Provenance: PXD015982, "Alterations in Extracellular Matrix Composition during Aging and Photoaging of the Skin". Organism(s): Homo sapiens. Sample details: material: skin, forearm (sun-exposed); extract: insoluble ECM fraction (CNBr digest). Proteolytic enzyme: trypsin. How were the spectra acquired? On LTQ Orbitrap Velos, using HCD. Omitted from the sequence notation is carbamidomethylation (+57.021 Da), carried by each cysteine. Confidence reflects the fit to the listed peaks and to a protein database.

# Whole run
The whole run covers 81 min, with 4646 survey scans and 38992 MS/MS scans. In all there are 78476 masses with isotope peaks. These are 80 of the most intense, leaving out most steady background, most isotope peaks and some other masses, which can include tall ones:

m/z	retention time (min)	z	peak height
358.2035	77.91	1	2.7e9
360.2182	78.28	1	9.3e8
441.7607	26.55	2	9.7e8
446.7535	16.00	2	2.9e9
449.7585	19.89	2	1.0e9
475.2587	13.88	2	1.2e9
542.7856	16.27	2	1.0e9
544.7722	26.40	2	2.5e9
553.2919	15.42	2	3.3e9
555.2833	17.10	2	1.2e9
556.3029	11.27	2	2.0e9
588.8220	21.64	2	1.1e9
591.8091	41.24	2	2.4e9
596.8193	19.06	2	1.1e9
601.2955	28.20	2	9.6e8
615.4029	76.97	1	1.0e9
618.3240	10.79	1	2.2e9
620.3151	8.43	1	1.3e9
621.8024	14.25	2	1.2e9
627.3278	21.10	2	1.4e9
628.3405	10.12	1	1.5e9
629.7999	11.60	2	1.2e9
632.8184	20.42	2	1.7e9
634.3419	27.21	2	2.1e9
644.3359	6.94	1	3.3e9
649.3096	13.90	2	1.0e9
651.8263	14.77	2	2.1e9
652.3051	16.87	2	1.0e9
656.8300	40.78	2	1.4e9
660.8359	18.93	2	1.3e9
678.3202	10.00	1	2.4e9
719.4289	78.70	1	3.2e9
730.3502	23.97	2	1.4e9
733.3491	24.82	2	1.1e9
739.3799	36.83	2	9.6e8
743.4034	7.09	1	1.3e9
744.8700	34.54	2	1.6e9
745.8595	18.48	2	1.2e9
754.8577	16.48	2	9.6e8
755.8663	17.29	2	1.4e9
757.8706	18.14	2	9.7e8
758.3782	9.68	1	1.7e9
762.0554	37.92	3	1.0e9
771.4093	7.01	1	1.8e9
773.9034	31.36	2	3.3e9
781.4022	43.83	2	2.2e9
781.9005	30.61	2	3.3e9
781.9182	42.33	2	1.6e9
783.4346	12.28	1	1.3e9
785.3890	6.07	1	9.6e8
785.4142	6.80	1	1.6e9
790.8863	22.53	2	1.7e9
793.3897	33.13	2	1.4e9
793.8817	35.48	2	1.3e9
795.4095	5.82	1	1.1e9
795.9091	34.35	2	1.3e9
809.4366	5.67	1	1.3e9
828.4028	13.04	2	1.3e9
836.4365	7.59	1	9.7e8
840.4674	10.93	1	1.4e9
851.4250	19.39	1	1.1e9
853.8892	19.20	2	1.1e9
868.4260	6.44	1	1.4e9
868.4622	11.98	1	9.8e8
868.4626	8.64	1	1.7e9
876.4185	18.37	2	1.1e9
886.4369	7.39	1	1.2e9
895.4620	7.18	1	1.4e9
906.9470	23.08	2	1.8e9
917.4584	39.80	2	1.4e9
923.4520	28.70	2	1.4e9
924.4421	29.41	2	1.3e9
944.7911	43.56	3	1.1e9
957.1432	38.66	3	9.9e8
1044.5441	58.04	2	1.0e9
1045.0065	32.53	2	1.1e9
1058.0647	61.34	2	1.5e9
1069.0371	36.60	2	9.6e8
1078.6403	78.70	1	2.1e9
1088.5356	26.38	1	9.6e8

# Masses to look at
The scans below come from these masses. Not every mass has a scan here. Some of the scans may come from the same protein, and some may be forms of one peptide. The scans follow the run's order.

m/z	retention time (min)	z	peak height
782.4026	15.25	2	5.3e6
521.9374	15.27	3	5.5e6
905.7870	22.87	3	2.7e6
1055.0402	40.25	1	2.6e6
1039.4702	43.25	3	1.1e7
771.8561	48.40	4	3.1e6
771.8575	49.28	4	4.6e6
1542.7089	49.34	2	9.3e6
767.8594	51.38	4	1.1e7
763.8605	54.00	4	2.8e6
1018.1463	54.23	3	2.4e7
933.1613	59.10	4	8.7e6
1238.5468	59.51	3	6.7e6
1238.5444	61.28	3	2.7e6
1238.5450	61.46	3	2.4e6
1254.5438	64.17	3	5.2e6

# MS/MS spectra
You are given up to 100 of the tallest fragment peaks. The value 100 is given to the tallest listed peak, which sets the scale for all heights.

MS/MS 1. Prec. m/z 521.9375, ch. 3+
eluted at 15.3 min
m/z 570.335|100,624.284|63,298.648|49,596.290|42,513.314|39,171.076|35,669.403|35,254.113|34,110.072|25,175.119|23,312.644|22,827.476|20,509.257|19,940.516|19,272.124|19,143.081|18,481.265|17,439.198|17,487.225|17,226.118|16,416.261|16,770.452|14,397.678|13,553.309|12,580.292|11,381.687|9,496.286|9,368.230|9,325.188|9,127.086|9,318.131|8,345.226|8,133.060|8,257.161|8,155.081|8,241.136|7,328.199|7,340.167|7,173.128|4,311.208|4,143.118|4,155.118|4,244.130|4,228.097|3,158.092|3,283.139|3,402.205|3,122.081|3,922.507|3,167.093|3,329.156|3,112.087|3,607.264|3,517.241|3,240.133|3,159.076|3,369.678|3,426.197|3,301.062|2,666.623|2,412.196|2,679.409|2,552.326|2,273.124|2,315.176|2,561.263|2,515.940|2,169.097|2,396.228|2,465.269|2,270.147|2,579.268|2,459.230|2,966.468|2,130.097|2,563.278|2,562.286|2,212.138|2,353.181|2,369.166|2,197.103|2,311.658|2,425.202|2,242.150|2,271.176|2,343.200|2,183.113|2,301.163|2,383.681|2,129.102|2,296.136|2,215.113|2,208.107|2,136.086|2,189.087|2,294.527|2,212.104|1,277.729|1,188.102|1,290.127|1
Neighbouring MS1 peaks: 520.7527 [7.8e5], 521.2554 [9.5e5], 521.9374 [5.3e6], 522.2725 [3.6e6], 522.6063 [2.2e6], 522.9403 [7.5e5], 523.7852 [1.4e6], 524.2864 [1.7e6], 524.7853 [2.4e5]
Marked peaks: y1 +R = 175.12; y3 +GI = 345.23; y4 +A = 416.26; y5 +P = 513.31; y5^2 = 257.16; y6 +G = 570.34; y7 +V = 669.40; y8 +T = 770.45; y9 +G = 827.48; y10 +P(ox) = 940.52; b3 +DGR = 329.16; b5 +TG = 487.23; b6 +H = 624.28; b6^2 = 312.64; b7^2 +P(ox) = 369.17; b8^2 +G = 397.68; y1-17 = 158.09; y2-17 = 271.18; y3-17 = 328.20; y5-17 = 496.29; y6-17 = 553.31; y10-18 = 922.51; b4-18 = 412.20; b6-17 = 607.26; b9-18^2 = 439.20; b11-18^2 = 517.24; a3 = 301.16; a5 = 459.23; a6 = 596.29; internal GP-28 = 127.09; internal P(ox)G-28 = 143.08; internal GP = 155.08; internal TG = 159.08; internal PA = 169.10; internal P(ox)G = 171.08; internal GPA = 226.12; internal AGI = 242.15; internal P(ox)GT-18 = 254.11; internal P(ox)GT = 272.12; internal GPAG = 283.14; internal TGH = 296.14; internal GRT = 315.18; internal VGPA = 325.19; immonium H = 110.07; immonium R-17 = 112.09
Sequences that fit:
  DGRTGHP(ox)GTVGPAGIR (probable)
Protein: Collagen alpha-2(I) chain (COL1A2, P08123)

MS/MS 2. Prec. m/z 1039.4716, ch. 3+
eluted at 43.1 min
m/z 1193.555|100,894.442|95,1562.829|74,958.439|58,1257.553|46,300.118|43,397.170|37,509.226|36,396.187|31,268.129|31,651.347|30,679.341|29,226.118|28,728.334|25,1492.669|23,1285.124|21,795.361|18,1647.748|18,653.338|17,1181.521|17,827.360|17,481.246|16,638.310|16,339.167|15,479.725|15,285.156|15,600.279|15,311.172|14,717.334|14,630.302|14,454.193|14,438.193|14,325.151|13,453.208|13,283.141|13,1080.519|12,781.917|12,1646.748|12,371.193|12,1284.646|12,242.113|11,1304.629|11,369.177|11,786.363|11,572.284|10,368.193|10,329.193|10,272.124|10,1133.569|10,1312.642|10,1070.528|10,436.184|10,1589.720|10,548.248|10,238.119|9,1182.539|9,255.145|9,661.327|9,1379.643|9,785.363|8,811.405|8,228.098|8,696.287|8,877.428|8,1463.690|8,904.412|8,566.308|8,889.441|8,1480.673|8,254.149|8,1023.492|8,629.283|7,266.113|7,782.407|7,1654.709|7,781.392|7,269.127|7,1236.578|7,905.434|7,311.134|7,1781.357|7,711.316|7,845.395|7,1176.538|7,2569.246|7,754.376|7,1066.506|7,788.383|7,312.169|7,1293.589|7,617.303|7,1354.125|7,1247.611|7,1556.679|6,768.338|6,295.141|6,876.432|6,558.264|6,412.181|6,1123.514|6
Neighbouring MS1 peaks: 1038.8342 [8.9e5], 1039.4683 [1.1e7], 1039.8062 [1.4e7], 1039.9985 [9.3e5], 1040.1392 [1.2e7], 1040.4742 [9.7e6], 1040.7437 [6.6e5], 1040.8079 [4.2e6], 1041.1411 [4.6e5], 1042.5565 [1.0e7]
Marked peaks: y3 +GPR = 329.19; y6 +GPM(ox) = 630.30; y7 +S = 717.33; y9 +GA = 845.40; y10 +P(ox) = 958.44; y10^2 = 479.73; y13 +P(ox)GE = 1257.55; y13^2 = 629.28; y17^2 = 827.36; b8 = 679.34; b16 = 1463.69; y2-17 = 255.15; y3-17 = 312.17; y6-64 = 566.31; y7-64 = 653.34; y9-64 = 781.39; y10-64 = 894.44; y11-64 = 1023.49; y13-64 = 1193.56; y16-64 = 1492.67; y17-64 = 1589.72; y17-64^2 = 795.36; y18-64 = 1646.75; b8-18 = 661.33; a8 = 651.35; y18-64 iso1 = 1647.75
Sequences that fit:
  GLP(ox)GPP(ox)GAP(ox)GPQGFQGPP(ox)GEP(ox)GEP(ox)GASGPM(ox)GPR (unlikely)
Protein: Collagen alpha-1(I) chain (COL1A1, P02452), if the peptide is right

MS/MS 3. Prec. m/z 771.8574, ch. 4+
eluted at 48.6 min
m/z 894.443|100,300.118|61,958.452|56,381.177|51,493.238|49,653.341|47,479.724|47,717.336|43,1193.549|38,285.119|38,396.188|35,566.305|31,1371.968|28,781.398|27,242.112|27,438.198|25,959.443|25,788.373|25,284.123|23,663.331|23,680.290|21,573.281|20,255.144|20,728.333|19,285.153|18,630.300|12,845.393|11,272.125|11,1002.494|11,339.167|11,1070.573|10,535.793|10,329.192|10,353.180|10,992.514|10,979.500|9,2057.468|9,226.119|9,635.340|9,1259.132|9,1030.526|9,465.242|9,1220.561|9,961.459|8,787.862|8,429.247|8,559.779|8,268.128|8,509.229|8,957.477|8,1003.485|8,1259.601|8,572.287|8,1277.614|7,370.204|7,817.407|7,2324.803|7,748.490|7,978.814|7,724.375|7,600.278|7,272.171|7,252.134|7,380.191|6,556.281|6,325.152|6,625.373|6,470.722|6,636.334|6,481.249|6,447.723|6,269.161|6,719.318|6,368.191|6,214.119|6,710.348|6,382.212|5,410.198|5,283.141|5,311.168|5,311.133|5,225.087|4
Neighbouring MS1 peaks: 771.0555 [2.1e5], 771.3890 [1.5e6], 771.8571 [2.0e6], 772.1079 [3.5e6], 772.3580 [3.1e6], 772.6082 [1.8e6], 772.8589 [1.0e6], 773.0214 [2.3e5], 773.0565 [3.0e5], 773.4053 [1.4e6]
Marked peaks: y2 +PR = 272.17; y3 +G = 329.19; y5 +PM(ox) = 573.28; y6 +G = 630.30; y7 +S = 717.34; y8 +A = 788.37; y9 +G = 845.39; y10 +P(ox) = 958.45; y10^2 = 479.72; y2-17 = 255.14; y6-64 = 566.31; y8-64 = 724.38; y9-64 = 781.40; y10-64 = 894.44; y10-64^2 = 447.72; y10-18^2 = 470.72; y13-64 = 1193.55
Sequences that fit:
  GLP(ox)GPPGAPGP(ox)QGFQGPPGEP(ox)GEP(ox)GASGPM(ox)GPR (unlikely)
  GLP(ox)GPPGAPGPQGFQGP(ox)PGEP(ox)GEP(ox)GASGPM(ox)GPR (unlikely)
  GLP(ox)GPPGAPGP(ox)QGFQGPP(ox)GEPGEP(ox)GASGPM(ox)GPR (unlikely)
  GLP(ox)GPPGAPGPQGFQGP(ox)P(ox)GEPGEP(ox)GASGPM(ox)GPR (unlikely)
Localization is not certain.
Protein: Collagen alpha-1(I) chain (COL1A1, P02452), if the peptide is right

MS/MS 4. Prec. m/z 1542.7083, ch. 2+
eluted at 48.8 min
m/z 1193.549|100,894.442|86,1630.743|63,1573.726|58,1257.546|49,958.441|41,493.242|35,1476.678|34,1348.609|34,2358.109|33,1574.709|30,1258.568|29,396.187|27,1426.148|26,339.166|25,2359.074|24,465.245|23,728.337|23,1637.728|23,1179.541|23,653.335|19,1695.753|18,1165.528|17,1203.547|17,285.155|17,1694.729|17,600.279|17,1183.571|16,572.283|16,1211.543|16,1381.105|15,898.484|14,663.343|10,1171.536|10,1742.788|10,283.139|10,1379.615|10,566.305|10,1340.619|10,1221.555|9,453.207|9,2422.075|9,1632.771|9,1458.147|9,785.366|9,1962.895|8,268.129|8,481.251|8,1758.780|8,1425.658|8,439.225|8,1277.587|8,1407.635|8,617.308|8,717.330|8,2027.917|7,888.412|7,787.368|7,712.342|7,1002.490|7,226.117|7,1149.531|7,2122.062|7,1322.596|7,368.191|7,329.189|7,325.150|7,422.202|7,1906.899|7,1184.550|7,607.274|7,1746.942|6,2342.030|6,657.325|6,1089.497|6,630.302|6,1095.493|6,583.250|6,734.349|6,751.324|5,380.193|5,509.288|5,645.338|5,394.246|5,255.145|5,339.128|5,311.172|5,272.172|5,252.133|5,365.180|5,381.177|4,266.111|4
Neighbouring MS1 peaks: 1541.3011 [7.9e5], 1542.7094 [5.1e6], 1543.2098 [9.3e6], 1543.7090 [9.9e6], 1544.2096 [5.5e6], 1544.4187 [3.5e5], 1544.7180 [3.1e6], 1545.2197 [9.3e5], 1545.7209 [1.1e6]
Marked peaks: y2 +PR = 272.17; y3 +G = 329.19; y6 +GPM(ox) = 630.30; y7 +S = 717.33; y10 +P(ox)GA = 958.44; y13 +P(ox)GE = 1257.55; y17 = 1637.73; y18 +G = 1694.73; y25 = 2422.08; y25^2 = 1211.54; b8 = 663.34; y2-17 = 255.15; y6-64 = 566.31; y7-64 = 653.34; y10-64 = 894.44; y13-64 = 1193.55; y14-64 = 1322.60; y15-64 = 1379.62; y16-64 = 1476.68; y17-64 = 1573.73; y18-64 = 1630.74; y21-64 = 1962.90; y25-64^2 = 1179.54; b8-18 = 645.34
Sequences that fit:
  GLP(ox)GPPGAP(ox)GPQGFQGPPGEP(ox)GEP(ox)GASGPM(ox)GPR (unlikely)
  GLPGPP(ox)GAP(ox)GPQGFQGPPGEP(ox)GEP(ox)GASGPM(ox)GPR (unlikely)
  GLP(ox)GPPGAP(ox)GPQGFQGPPGEP(ox)GEP(ox)GASGP(ox)MGPR (unlikely)
Localization is not certain.
Protein: Collagen alpha-1(I) chain (COL1A1, P02452), if the peptide is right

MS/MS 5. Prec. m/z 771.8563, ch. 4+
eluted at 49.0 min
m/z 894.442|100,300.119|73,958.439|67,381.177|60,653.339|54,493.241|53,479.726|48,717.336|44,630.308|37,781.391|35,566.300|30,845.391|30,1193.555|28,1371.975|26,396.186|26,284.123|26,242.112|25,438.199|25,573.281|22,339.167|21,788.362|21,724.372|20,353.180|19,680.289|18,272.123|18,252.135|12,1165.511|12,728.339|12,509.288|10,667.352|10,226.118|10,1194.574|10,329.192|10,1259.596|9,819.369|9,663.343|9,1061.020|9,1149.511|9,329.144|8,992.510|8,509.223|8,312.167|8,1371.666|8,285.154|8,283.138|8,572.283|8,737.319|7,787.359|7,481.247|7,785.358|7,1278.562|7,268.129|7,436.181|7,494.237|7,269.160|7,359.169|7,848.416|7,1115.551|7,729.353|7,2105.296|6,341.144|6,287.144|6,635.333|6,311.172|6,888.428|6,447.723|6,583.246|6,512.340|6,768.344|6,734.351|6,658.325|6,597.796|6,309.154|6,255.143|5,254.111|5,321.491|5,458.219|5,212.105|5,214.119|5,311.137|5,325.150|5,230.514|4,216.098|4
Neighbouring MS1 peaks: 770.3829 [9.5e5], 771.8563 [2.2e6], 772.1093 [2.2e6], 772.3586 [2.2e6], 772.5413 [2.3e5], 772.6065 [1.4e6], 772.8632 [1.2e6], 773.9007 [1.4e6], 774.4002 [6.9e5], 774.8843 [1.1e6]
Marked peaks: y3 +GPR = 329.19; y5 +PM(ox) = 573.28; y5^2 = 287.14; y6 +G = 630.31; y7 +S = 717.34; y7^2 = 359.17; y8 +A = 788.36; y9 +G = 845.39; y10 +P(ox) = 958.44; y10^2 = 479.73; y17^2 = 819.37; b8 = 663.34; b13 = 1115.55; y2-17 = 255.14; y3-17 = 312.17; y4-18 = 458.22; y6-64 = 566.30; y7-64 = 653.34; y8-64 = 724.37; y9-64 = 781.39; y10-64 = 894.44; y10-64^2 = 447.72; y13-64 = 1193.56; y17-64^2 = 787.36; internal GAS = 216.10; internal PGA = 226.12; internal GAP(ox) = 242.11; internal GPP = 252.14; internal P(ox)GP = 268.13; internal GPQ = 283.14; internal PGE = 284.12; internal GEP(ox) = 300.12; internal GPPG = 309.15; internal P(ox)GAS = 329.14; internal PGAP(ox) = 339.17; internal PPGE = 381.18; internal P(ox)GPQ = 396.19; internal P(ox)GPPGA = 493.24
Sequences that fit:
  GLP(ox)GPPGAP(ox)GPQGFQGPPGEP(ox)GEP(ox)GASGPM(ox)GPR (unlikely)
  GLP(ox)GPPGAP(ox)GPQGFQGPP(ox)GEPGEP(ox)GASGPM(ox)GPR (unlikely)
Localization is not certain.
Protein: Collagen alpha-1(I) chain (COL1A1, P02452), if the peptide is right

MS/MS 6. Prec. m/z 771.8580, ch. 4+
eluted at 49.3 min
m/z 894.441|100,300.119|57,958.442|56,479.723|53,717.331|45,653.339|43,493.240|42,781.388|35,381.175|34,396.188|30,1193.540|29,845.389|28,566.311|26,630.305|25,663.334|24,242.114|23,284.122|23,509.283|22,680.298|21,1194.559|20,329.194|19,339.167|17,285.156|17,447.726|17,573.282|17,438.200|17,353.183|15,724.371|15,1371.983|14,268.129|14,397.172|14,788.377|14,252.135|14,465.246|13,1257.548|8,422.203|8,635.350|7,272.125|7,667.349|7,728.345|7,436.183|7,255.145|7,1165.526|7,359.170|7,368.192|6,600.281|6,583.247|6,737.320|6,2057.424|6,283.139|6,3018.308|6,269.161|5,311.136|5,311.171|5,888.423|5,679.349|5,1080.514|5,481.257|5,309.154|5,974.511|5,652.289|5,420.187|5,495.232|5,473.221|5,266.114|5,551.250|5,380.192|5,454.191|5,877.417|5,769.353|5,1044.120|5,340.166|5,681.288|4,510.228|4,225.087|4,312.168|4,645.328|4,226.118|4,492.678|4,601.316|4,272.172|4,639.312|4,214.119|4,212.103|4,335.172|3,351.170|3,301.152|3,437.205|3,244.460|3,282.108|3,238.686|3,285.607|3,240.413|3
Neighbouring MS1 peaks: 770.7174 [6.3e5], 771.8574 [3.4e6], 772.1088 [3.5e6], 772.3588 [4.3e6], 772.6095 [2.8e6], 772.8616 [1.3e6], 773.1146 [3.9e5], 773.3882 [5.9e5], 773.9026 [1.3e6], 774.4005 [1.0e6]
Marked peaks: y2 +PR = 272.17; y3 +G = 329.19; y5 +P(ox)M = 573.28; y6 +G = 630.31; y7 +S = 717.33; y7^2 = 359.17; y8 +A = 788.38; y9 +G = 845.39; y10 +P(ox) = 958.44; y10^2 = 479.72; y13 +P(ox)GE = 1257.55; b8 = 663.33; y2-17 = 255.15; y3-17 = 312.17; b8-18 = 645.33; a8 = 635.35; internal PGA = 226.12; internal GAP(ox) = 242.11; internal GPP = 252.14; internal PGE-18 = 266.11; internal P(ox)GP = 268.13; internal GEP(ox)-18 = 282.11; internal GPQ = 283.14; internal PGE = 284.12; internal GEP(ox) = 300.12; internal GPPG = 309.15; internal PGAP(ox) = 339.17; internal QGPP = 380.19; internal PPGE = 381.18; internal P(ox)GPQ = 396.19; internal PGEP(ox) = 397.17; internal P(ox)GPPG = 422.20; internal PGEP(ox)G = 454.19; internal P(ox)GPPGA = 493.24; internal P(ox)GPQGF = 600.28
Sequences that fit:
  GLP(ox)GPPGAP(ox)GPQGFQGPPGEP(ox)GEP(ox)GASGP(ox)MGPR (unlikely)
  GLP(ox)GPPGAP(ox)GPQGFQGPPGEP(ox)GEP(ox)GASGPM(ox)GPR (unlikely)
  GLPGPP(ox)GAP(ox)GPQGFQGPPGEP(ox)GEP(ox)GASGPM(ox)GPR (unlikely)
  GLP(ox)GPPGAPGPQGFQGPP(ox)GEP(ox)GEP(ox)GASGPM(ox)GPR (unlikely)
Localization is not certain.
Protein: Collagen alpha-1(I) chain (COL1A1, P02452), if the peptide is right

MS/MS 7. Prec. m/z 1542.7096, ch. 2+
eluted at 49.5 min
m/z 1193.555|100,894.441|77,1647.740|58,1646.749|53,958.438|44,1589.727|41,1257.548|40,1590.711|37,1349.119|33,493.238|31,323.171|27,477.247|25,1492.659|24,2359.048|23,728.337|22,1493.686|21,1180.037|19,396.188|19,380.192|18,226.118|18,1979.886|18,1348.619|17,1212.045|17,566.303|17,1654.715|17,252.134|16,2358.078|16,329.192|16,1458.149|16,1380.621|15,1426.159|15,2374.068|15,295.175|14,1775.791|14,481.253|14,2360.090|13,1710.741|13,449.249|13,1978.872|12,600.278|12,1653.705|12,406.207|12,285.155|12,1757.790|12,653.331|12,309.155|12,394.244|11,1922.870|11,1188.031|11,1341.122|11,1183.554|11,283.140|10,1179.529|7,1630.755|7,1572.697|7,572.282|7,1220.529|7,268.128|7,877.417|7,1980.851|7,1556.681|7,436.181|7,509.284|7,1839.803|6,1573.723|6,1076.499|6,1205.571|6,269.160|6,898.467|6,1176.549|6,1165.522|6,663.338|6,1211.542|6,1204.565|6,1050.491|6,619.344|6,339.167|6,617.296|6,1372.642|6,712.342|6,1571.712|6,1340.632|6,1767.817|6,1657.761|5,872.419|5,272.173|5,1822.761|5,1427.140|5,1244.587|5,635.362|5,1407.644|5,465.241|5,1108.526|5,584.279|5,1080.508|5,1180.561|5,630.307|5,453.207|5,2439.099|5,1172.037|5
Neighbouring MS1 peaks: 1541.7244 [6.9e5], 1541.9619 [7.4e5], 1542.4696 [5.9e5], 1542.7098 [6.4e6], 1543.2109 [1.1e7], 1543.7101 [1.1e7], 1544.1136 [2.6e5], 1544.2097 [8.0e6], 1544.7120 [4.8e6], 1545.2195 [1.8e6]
Marked peaks: y2 +PR = 272.17; y3 +G = 329.19; y6 +GPM(ox) = 630.31; y10 = 958.44; y13 +P(ox)GE = 1257.55; y16 +P(ox)GE = 1556.68; y17 +P = 1653.71; y18 +G = 1710.74; y25^2 = 1211.54; y29^2 = 1372.64; b8 = 663.34; y5-64 = 509.28; y6-64 = 566.30; y10-64 = 894.44; y12-64 = 1080.51; y13-64 = 1193.56; y16-64 = 1492.66; y17-64 = 1589.73; y18-64 = 1646.75; y25-64 = 2358.08; y29-64^2 = 1340.63; b4-18 = 323.17; b21-18 = 1922.87; b22-18 = 1979.89; y25^2 iso1 = 1212.05; y29-64^2 iso1 = 1341.12; y18-64 iso1 = 1647.74; y17 iso1 = 1654.72
Sequences that fit:
  GLP(ox)GPPGAPGPQGFQGPP(ox)GEP(ox)GEP(ox)GASGPM(ox)GPR (unlikely)
  GLPGPP(ox)GAPGPQGFQGPP(ox)GEP(ox)GEP(ox)GASGPM(ox)GPR (unlikely)
Localization is not certain.
Protein: Collagen alpha-1(I) chain (COL1A1, P02452), if the peptide is right

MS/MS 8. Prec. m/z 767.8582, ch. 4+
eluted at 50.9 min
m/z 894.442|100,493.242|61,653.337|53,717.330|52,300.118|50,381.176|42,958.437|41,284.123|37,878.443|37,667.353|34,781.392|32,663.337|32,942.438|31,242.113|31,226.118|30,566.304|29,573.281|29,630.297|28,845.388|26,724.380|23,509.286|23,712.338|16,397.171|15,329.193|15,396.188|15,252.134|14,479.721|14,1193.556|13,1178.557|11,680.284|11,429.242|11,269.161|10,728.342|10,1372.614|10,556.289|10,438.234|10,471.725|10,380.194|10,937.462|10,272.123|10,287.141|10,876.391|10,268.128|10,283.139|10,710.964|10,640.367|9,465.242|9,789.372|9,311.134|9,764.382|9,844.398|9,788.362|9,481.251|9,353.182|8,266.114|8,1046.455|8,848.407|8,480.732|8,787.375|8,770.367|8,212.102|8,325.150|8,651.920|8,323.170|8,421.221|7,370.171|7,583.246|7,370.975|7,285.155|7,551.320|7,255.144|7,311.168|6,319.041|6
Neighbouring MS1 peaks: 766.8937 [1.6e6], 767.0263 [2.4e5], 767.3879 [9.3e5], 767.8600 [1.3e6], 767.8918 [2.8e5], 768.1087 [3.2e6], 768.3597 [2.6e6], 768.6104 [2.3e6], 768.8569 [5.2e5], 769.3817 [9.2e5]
Marked peaks: y3 +GPR = 329.19; y5 +P(ox)M = 573.28; y5^2 = 287.14; y6 +G = 630.30; y7 +S = 717.33; y8 +A = 788.36; y9 +G = 845.39; y10 +P(ox) = 958.44; y10^2 = 479.72; b5 = 438.23; b8 +PGA = 663.34; y2-17 = 255.14; y8-18 = 770.37; b4-18 = 323.17; internal PGA = 226.12; internal GAP(ox) = 242.11; internal GPP = 252.13; internal PGE-18 = 266.11; internal P(ox)GP = 268.13; internal GPQ = 283.14; internal PGE = 284.12; internal GEP(ox) = 300.12; internal QGPP = 380.19; internal PPGE = 381.18; internal P(ox)GPQ = 396.19; internal PGEP(ox) = 397.17
Sequences that fit:
  GLP(ox)GPPGAP(ox)GPQGFQGPPGEPGEP(ox)GASGP(ox)MGPR (unlikely)
Protein: Collagen alpha-1(I) chain (COL1A1, P02452), if the peptide is right

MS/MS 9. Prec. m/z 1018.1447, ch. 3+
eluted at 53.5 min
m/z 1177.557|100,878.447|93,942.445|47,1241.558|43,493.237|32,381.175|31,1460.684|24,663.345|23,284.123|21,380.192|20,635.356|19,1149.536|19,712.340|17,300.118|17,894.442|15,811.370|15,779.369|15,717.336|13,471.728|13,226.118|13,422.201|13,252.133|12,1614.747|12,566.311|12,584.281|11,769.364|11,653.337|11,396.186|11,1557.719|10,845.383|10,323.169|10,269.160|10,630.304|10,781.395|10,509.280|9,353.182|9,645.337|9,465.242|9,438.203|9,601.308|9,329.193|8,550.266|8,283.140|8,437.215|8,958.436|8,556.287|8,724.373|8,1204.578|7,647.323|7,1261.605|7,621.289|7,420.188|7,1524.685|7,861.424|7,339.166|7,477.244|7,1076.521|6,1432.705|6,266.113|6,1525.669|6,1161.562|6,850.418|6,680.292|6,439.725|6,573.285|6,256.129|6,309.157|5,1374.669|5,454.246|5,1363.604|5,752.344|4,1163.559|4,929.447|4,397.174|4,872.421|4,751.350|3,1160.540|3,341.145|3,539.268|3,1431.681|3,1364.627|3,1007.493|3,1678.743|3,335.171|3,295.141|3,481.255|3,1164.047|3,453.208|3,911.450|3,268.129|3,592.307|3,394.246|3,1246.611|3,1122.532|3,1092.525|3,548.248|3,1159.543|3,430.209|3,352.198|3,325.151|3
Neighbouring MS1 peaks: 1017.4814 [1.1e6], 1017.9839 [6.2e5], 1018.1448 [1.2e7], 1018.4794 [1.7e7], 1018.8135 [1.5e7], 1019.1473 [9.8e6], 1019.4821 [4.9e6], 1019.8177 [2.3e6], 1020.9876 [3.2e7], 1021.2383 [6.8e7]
Marked peaks: y3 +GPR = 329.19; y5 +PM(ox) = 573.29; y6 +G = 630.30; y7 +S = 717.34; y9 +GA = 845.38; y10 +P = 942.45; y10^2 = 471.73; y13 +P(ox)GE = 1241.56; y13^2 = 621.29; y16 +PGE = 1524.69; y17^2 +P = 811.37; y18 +G = 1678.74; b7 = 592.31; b8 +A = 663.35; b14 = 1246.61; b15 +Q = 1374.67; b16 +G = 1431.68; y5-64 = 509.28; y7-64 = 653.34; y8-64 = 724.37; y9-64 = 781.40; y10-64 = 878.45; y10-64^2 = 439.73; y11-64 = 1007.49; y13-64 = 1177.56; y16-64 = 1460.68; y17-64 = 1557.72; y17-64^2 = 779.37; y18-64 = 1614.75; b4-18 = 323.17; b8-18 = 645.34; internal PGA = 226.12; internal GPP = 252.13; internal PGE-18 = 266.11; internal P(ox)GP = 268.13; internal GPQ = 283.14; internal PGE = 284.12; internal GEP(ox) = 300.12; internal GPPG = 309.16; internal GEPG = 341.15; internal PGPQ = 380.19; internal PPGE = 381.18; internal PGEP(ox) = 397.17; internal P(ox)GPPG = 422.20; internal PQGF = 430.21; internal PGPQG = 437.22; internal PPGAPG = 477.24; internal P(ox)GPPGA = 493.24; internal PGPQGF = 584.28
Sequences that fit:
  GLP(ox)GPPGAPGPQGFQGPPGEP(ox)GEPGASGPM(ox)GPR (unlikely)
  GLPGPP(ox)GAPGPQGFQGPPGEP(ox)GEPGASGPM(ox)GPR (unlikely)
Localization is not certain.
Protein: Collagen alpha-1(I) chain (COL1A1, P02452), if the peptide is right

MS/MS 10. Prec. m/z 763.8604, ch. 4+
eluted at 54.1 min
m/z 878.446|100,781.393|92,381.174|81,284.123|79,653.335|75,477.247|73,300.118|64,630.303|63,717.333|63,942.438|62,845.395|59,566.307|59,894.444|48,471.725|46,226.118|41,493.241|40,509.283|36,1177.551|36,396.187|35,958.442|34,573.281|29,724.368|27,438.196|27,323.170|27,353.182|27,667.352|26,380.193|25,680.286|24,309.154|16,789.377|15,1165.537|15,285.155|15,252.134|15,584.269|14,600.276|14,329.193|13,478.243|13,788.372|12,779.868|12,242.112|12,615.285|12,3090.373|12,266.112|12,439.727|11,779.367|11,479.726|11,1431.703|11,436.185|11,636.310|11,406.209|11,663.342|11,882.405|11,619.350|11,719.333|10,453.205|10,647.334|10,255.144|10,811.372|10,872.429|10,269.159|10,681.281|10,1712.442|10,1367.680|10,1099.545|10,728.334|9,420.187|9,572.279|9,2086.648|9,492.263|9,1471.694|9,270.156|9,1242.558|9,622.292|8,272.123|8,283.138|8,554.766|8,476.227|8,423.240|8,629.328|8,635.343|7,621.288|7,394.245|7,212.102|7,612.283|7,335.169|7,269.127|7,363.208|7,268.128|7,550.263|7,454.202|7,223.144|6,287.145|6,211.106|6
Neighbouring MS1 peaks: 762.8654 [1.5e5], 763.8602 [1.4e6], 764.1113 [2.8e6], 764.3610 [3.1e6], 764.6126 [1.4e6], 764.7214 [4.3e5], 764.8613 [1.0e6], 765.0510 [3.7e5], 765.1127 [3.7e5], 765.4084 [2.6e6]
Marked peaks: y3 +GPR = 329.19; y4 +M(ox) = 476.23; y5 +P = 573.28; y5^2 = 287.15; y6 +G = 630.30; y7 +S = 717.33; y8 +A = 788.37; y9 +G = 845.40; y10 +P = 942.44; y10^2 = 471.73; y13^2 +P(ox)GE = 621.29; y17^2 = 811.37; b8 = 663.34; b13 = 1099.55; b16 +FQG = 1431.70; y2-17 = 255.14; y5-64 = 509.28; y6-64 = 566.31; y7-64 = 653.34; y8-64 = 724.37; y9-64 = 781.39; y10-64 = 878.45; y10-64^2 = 439.73; y13-64 = 1177.55; y13-18^2 = 612.28; y17-64^2 = 779.37; b4-18 = 323.17; internal PGA = 226.12; internal SGP = 242.11; internal GPP = 252.13; internal PGE-18 = 266.11; internal P(ox)GP = 268.13; internal GPQ = 283.14; internal PGE = 284.12; internal GEP(ox) = 300.12; internal GPPG = 309.15; internal PGPQ = 380.19; internal PPGE = 381.17; internal PPGAPG = 477.25; internal P(ox)GPPGA = 493.24; internal PQGFQG = 615.29; y17-64^2 iso1 = 779.87
Sequences that fit:
  GLP(ox)GPPGAPGPQGFQGPPGEP(ox)GEPGASGPM(ox)GPR (unlikely)
  GLP(ox)GPPGAPGPQGFQGPP(ox)GEPGEPGASGPM(ox)GPR (unlikely)
Localization is not certain.
Protein: Collagen alpha-1(I) chain (COL1A1, P02452), if the peptide is right

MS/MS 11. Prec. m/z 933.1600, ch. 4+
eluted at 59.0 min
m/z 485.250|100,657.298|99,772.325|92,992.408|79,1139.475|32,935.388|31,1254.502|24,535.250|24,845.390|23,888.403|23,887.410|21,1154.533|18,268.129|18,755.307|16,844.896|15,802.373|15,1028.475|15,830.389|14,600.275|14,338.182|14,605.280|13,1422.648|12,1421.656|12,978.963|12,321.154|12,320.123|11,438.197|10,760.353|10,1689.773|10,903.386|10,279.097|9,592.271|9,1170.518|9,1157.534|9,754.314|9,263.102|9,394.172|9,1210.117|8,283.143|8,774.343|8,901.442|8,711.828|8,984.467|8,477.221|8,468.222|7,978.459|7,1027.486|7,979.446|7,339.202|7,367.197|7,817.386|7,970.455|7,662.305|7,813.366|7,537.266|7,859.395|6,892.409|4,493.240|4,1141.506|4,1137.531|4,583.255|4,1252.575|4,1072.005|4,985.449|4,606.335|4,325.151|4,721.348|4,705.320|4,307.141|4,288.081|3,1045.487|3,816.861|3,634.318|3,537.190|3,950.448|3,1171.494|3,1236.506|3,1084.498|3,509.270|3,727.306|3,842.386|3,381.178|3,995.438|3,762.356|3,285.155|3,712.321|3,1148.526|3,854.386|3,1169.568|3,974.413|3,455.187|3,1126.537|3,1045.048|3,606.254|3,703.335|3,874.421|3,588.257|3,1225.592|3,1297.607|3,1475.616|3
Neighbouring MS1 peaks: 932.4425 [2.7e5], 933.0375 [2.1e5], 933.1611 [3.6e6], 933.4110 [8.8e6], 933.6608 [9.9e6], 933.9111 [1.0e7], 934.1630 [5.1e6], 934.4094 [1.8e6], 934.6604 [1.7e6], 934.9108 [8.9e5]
Marked peaks: y2 +YR = 338.18; y3 +F = 485.25; y4 +D = 600.28; y5 +G = 657.30; y6 +D = 772.33; y7 +Y = 935.39; y8 +G = 992.41; y9 +F = 1139.48; y10 +D = 1254.50; b3 +GPQ = 283.14; b5 +GH = 477.22; b6 +Q = 605.28; b7 +G = 662.31; b9 +PA = 830.39; b10 +G = 887.41; b11 +P = 984.47; b13 +P(ox)G = 1154.53; b16 +PP(ox)G = 1421.66; b19^2 +PP(ox)G = 844.90; b22^2 +P(ox)PG = 978.46; y2-17 = 321.15; y3-17 = 468.22; y4-17 = 583.26; y6-18 = 754.31; y6-17 = 755.31; y10-18 = 1236.51; b6-17 = 588.26; b9-17 = 813.37; b20-18^2 = 892.41; b27-17^2 = 1148.53; a13 = 1126.54; internal DF = 263.10; internal GPP(ox) = 268.13; internal YD = 279.10; internal DGD = 288.08; internal DFG = 320.12; internal GPP(ox)G = 325.15; internal P(ox)PGV = 367.20; internal P(ox)GPP(ox) = 381.18; internal P(ox)GPP(ox)G = 438.20; internal PAGPP(ox)G = 493.24; internal PP(ox)GPP(ox)G = 535.25; internal P(ox)GP(ox)PGV = 537.27; b19^2 iso1 = 845.39; b22^2 iso1 = 978.96; b16 iso1 = 1422.65
Sequences that fit:
  GPQGHQGPAGPP(ox)GPP(ox)GPP(ox)GP(ox)PGVSGGGYDFGYDGDFYR (unlikely)
  GPQGHQGPAGPP(ox)GPP(ox)GP(ox)PGPP(ox)GVSGGGYDFGYDGDFYR (unlikely)
  GPQGHQGPAGPP(ox)GPP(ox)GP(ox)P(ox)GPPGVSGGGYDFGYDGDFYR (unlikely)
  GPQGHQGPAGPP(ox)GPP(ox)GPPGP(ox)P(ox)GVSGGGYDFGYDGDFYR (unlikely)
Localization is not certain.
Protein: Collagen alpha-2(I) chain (COL1A2, P08123), if the peptide is right

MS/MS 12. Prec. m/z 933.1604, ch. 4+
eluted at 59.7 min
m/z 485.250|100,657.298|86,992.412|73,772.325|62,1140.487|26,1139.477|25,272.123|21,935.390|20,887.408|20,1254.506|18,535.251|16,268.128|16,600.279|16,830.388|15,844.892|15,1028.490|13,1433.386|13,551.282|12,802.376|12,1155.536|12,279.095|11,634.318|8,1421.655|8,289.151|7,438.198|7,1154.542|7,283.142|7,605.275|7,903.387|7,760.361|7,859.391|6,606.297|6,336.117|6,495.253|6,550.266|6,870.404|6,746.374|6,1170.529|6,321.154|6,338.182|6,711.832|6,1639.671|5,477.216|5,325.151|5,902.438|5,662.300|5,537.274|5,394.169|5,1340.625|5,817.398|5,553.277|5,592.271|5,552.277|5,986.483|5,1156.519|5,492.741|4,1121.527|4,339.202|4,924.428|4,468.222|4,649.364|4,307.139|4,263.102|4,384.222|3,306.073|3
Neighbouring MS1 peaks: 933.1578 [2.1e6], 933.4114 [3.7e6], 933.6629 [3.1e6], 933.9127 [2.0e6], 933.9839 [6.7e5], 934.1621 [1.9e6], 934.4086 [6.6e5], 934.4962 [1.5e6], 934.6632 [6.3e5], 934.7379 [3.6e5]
Marked peaks: y2 +YR = 338.18; y3 +F = 485.25; y4 +D = 600.28; y5 +G = 657.30; y6 +D = 772.33; y7 +Y = 935.39; y8 +G = 992.41; y9 +F = 1139.48; y10 +D = 1254.51; b3 +GPQ = 283.14; b5 +GH = 477.22; b6 +Q = 605.28; b7 +G = 662.30; b9 +PA = 830.39; b10 +G = 887.41; b13 +PP(ox)G = 1154.54; b16 +PP(ox)G = 1421.66; b19^2 +P(ox)PG = 844.89; y2-17 = 321.15; y3-17 = 468.22; internal DF = 263.10; internal GPP(ox) = 268.13; internal YD = 279.10; internal GPP(ox)G = 325.15; internal GYD = 336.12; internal P(ox)GPP(ox)G = 438.20; internal PP(ox)GPP(ox)G = 535.25; y9 iso1 = 1140.49
Sequences that fit:
  GPQGHQGPAGPP(ox)GPP(ox)GP(ox)PGP(ox)PGVSGGGYDFGYDGDFYR (unlikely)
  GPQGHQGPAGPP(ox)GP(ox)PGPP(ox)GP(ox)PGVSGGGYDFGYDGDFYR (unlikely)
  GPQGHQGPAGPP(ox)GP(ox)PGP(ox)PGPP(ox)GVSGGGYDFGYDGDFYR (unlikely)
Localization is not certain.
Protein: Collagen alpha-2(I) chain (COL1A2, P08123), if the peptide is right

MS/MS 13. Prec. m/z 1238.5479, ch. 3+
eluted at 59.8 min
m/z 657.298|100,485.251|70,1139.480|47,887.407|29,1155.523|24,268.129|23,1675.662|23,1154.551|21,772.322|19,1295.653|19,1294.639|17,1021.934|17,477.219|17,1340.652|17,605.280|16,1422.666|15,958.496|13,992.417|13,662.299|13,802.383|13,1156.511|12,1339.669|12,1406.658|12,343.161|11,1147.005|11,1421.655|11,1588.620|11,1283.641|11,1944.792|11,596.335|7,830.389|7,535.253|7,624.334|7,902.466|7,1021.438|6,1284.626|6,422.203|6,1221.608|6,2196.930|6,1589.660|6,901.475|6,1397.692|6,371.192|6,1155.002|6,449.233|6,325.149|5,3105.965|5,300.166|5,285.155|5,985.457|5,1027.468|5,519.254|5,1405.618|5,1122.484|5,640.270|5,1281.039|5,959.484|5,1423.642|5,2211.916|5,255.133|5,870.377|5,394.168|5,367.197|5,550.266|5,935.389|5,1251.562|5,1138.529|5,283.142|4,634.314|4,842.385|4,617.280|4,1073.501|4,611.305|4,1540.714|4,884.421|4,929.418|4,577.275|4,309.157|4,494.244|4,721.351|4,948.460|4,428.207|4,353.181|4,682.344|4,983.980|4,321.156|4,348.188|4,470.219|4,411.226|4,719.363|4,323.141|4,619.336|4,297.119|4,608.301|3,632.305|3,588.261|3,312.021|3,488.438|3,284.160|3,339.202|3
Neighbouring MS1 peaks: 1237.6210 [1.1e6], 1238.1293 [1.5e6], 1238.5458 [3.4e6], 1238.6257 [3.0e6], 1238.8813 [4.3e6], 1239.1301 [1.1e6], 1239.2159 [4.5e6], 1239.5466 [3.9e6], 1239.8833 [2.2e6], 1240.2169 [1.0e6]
Marked peaks: y3 +FYR = 485.25; y5 +GD = 657.30; y6 +D = 772.32; y7 +Y = 935.39; y8 +G = 992.42; y9 +F = 1139.48; y14 = 1588.62; y15 +S = 1675.66; y18 +P(ox)GV = 1944.79; y19^2 +P = 1021.44; y21 +P(ox)G = 2211.92; y22^2 +P = 1155.00; b3 +GPQ = 283.14; b5 +GH = 477.22; b6 +Q = 605.28; b7 +G = 662.30; b9 +PA = 830.39; b10 +G = 887.41; b13 +PPG = 1138.53; y2-17 = 321.16; y5-17 = 640.27; y28-17^2 = 1405.62; b4-17 = 323.14; b6-17 = 588.26; b10-17 = 870.38; internal GPP(ox) = 268.13; internal GPPG = 309.16; internal GPP(ox)G = 325.15; internal PP(ox)GV = 367.20; internal PGPP(ox)G = 422.20; internal PPGPP(ox)G = 519.25; internal PP(ox)GPP(ox)G = 535.25
Sequences that fit:
  GPQGHQGPAGPPGPP(ox)GPP(ox)GPP(ox)GVSGGGYDFGYDGDFYR (unlikely)
  GPQGHQGPAGPP(ox)GPPGPP(ox)GPP(ox)GVSGGGYDFGYDGDFYR (unlikely)
  GPQGHQGPAGP(ox)PGPP(ox)GPPGPP(ox)GVSGGGYDFGYDGDFYR (unlikely)
Localization is not certain.
Protein: Collagen alpha-2(I) chain (COL1A2, P08123), if the peptide is right

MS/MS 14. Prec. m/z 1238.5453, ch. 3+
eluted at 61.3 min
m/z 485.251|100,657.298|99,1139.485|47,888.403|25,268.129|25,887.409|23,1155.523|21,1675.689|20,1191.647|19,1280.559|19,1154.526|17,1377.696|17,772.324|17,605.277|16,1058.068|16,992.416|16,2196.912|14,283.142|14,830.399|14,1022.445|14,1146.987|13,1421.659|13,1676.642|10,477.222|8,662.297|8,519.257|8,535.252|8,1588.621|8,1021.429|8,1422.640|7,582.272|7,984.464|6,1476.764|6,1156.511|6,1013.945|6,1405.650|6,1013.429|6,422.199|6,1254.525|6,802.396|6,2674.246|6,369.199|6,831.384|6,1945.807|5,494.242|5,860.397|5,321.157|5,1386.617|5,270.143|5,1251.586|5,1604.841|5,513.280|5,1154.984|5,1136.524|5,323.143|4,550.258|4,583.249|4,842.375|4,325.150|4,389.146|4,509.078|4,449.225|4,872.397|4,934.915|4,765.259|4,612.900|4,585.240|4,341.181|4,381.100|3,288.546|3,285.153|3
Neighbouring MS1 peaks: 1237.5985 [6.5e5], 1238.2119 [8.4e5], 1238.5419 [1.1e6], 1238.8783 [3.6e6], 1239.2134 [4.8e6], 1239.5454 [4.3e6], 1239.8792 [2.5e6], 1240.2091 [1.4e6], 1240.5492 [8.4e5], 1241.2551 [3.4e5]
Marked peaks: y3 +FYR = 485.25; y5 +GD = 657.30; y6 +D = 772.32; y8 +GY = 992.42; y9 +F = 1139.49; y10 +D = 1254.53; y14 = 1588.62; y15 +S = 1675.69; y19^2 = 1021.43; y22^2 +PPG = 1146.99; y25^2 +PP(ox)G = 1280.56; b3 +GPQ = 283.14; b5 +GH = 477.22; b6 +Q = 605.28; b7 +G = 662.30; b9 +PA = 830.40; b10 +G = 887.41; b11 +P = 984.46; b13 +P(ox)G = 1154.53; b14 +P = 1251.59; b16 +P(ox)G = 1421.66; y2-17 = 321.16; y4-18 = 582.27; y4-17 = 583.25; b7-17^2 = 323.14; b13-18 = 1136.52; a5 = 449.23; a9 = 802.40; internal GPP(ox) = 268.13; internal P(ox)GV = 270.14; internal GPP(ox)G = 325.15; internal PP(ox)GPPG = 519.26; internal PP(ox)GPP(ox)G = 535.25; b13 iso1 = 1155.52
Sequences that fit:
  GPQGHQGPAGPP(ox)GPP(ox)GPPGPP(ox)GVSGGGYDFGYDGDFYR (possible)
  GPQGHQGPAGPP(ox)GPP(ox)GPP(ox)GPPGVSGGGYDFGYDGDFYR (unlikely)
Localization is not certain.
Protein: Collagen alpha-2(I) chain (COL1A2, P08123), if the peptide is right

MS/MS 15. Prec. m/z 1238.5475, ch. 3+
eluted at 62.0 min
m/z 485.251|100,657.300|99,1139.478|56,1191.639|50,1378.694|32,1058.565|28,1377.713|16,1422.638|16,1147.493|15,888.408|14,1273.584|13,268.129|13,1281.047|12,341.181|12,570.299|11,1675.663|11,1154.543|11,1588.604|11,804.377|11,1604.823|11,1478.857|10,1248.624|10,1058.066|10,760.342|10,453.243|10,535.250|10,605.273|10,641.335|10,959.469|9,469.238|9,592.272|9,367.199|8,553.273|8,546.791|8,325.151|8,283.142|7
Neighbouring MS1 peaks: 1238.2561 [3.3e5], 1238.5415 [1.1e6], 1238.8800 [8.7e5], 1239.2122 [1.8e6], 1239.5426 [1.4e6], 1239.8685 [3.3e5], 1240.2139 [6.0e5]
Marked peaks: y3 +FYR = 485.25; y5 +GD = 657.30; y9 = 1139.48; y14 = 1588.60; y15 +S = 1675.66; b3 +GPQ = 283.14; b6 +GHQ = 605.27; b13 = 1154.54; internal GPP(ox) = 268.13; internal GPP(ox)G = 325.15; internal PGVS = 341.18; internal PP(ox)GPP(ox)G = 535.25
Sequences that fit:
  GPQGHQGP(ox)AGPPGPP(ox)GPP(ox)GPPGVSGGGYDFGYDGDFYR (unlikely)
  GPQGHQGP(ox)AGPPGPP(ox)GPPGPP(ox)GVSGGGYDFGYDGDFYR (unlikely)
  GPQGHQGPAGPP(ox)GP(ox)P(ox)GPPGPPGVSGGGYDFGYDGDFYR (unlikely)
Localization is not certain.
Protein: Collagen alpha-2(I) chain (COL1A2, P08123), if the peptide is right

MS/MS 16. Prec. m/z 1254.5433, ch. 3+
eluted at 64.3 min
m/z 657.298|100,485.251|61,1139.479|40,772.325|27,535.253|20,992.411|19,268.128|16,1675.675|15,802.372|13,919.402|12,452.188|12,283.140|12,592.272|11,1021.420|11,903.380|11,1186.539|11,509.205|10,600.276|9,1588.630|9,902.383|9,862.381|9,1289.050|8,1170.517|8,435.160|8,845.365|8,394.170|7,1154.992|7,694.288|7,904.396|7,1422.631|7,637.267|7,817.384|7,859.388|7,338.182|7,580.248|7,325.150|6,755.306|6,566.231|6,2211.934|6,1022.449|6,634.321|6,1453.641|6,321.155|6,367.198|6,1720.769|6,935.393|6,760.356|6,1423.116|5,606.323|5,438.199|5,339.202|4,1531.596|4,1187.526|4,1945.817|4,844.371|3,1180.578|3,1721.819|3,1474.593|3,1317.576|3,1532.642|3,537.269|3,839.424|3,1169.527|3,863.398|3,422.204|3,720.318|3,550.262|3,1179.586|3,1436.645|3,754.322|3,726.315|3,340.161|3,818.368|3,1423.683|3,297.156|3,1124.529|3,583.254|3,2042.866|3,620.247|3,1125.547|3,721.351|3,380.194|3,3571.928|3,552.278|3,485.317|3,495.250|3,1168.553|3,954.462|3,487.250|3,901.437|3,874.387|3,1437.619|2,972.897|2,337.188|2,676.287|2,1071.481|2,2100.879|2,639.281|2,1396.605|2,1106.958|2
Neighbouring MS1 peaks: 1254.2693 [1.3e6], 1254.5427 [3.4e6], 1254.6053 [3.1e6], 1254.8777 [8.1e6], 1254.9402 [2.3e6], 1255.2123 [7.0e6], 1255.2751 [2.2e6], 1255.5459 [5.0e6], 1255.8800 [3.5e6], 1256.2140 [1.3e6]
Marked peaks: y2 +YR = 338.18; y3 +F = 485.25; y4 +D = 600.28; y5 +G = 657.30; y6 +D = 772.33; y7 +Y = 935.39; y8 +G = 992.41; y9 +F = 1139.48; y12 +GYD = 1474.59; y13 +G = 1531.60; y14 +G = 1588.63; y15 +S = 1675.68; y18^2 +P(ox)GV = 972.90; y19^2 +P = 1021.42; y21 +P(ox)G = 2211.93; y22^2 +P = 1154.99; b5 = 509.21; b6 +Q = 637.27; b7 +G = 694.29; b9 +PA = 862.38; b10 +G = 919.40; b13 +P(ox)PG = 1186.54; b15 +PP(ox) = 1396.61; b16 +G = 1453.64; b19 +PP(ox)G = 1720.77; y2-17 = 321.16; y4-17 = 583.25; y5-18 = 639.28; y6-18 = 754.32; y6-17 = 755.31; b6-17 = 620.25; b7-18 = 676.29; b9-18 = 844.37; b9-17 = 845.37; b10-17 = 902.38; internal GP(ox)P = 268.13; internal QGP = 283.14; internal GP(ox)PG = 325.15; internal PP(ox)GV = 367.20; internal PGPP(ox)G = 422.20; internal P(ox)GPP(ox)G = 438.20; internal P(ox)QGH(ox) = 452.19; internal P(ox)PGPP(ox)G = 535.25; internal P(ox)GPP(ox)GV = 537.27; internal P(ox)QGH(ox)Q = 580.25
Sequences that fit:
  GP(ox)QGH(ox)QGPAGP(ox)PGPP(ox)GPP(ox)GPP(ox)GVSGGGYDFGYDGDFYR (likely)
Protein: Collagen alpha-2(I) chain (COL1A2, P08123), if the peptide is right

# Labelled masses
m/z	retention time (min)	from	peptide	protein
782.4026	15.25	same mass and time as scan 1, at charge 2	DGRTGHP(ox)GTVGPAGIR	COL1A2
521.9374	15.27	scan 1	DGRTGHP(ox)GTVGPAGIR	COL1A2
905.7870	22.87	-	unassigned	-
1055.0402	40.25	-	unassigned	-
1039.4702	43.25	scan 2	GLP(ox)GPP(ox)GAP(ox)GPQGFQGPP(ox)GEP(ox)GEP(ox)GASGPM(ox)GPR (only a guess)	COL1A1, if the peptide is right
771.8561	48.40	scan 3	GLP(ox)GPPGAPGP(ox)QGFQGPPGEP(ox)GEP(ox)GASGPM(ox)GPR (only a guess)	COL1A1, if the peptide is right
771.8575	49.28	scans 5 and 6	GLP(ox)GPPGAP(ox)GPQGFQGPPGEP(ox)GEP(ox)GASGPM(ox)GPR (only a guess)	COL1A1, if the peptide is right
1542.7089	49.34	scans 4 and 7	GLP(ox)GPPGAPGPQGFQGPP(ox)GEP(ox)GEP(ox)GASGPM(ox)GPR (only a guess)	COL1A1, if the peptide is right
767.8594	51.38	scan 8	GLP(ox)GPPGAP(ox)GPQGFQGPPGEPGEP(ox)GASGP(ox)MGPR (only a guess)	COL1A1, if the peptide is right
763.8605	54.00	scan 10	GLP(ox)GPPGAPGPQGFQGPPGEP(ox)GEPGASGPM(ox)GPR (only a guess)	COL1A1, if the peptide is right
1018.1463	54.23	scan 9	GLP(ox)GPPGAPGPQGFQGPPGEP(ox)GEPGASGPM(ox)GPR (only a guess)	COL1A1, if the peptide is right
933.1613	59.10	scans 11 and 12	GPQGHQGPAGPP(ox)GPP(ox)GPP(ox)GP(ox)PGVSGGGYDFGYDGDFYR (only a guess)	COL1A2, if the peptide is right
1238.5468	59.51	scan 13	GPQGHQGPAGPPGPP(ox)GPP(ox)GPP(ox)GVSGGGYDFGYDGDFYR (only a guess)	COL1A2, if the peptide is right
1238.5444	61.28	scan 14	GPQGHQGPAGPP(ox)GPP(ox)GPPGPP(ox)GVSGGGYDFGYDGDFYR (only a guess)	COL1A2, if the peptide is right
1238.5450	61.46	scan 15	GPQGHQGP(ox)AGPPGPP(ox)GPP(ox)GPPGVSGGGYDFGYDGDFYR (only a guess)	COL1A2, if the peptide is right
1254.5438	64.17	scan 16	GP(ox)QGH(ox)QGPAGP(ox)PGPP(ox)GPP(ox)GPP(ox)GVSGGGYDFGYDGDFYR (uncertain)	COL1A2, if the peptide is right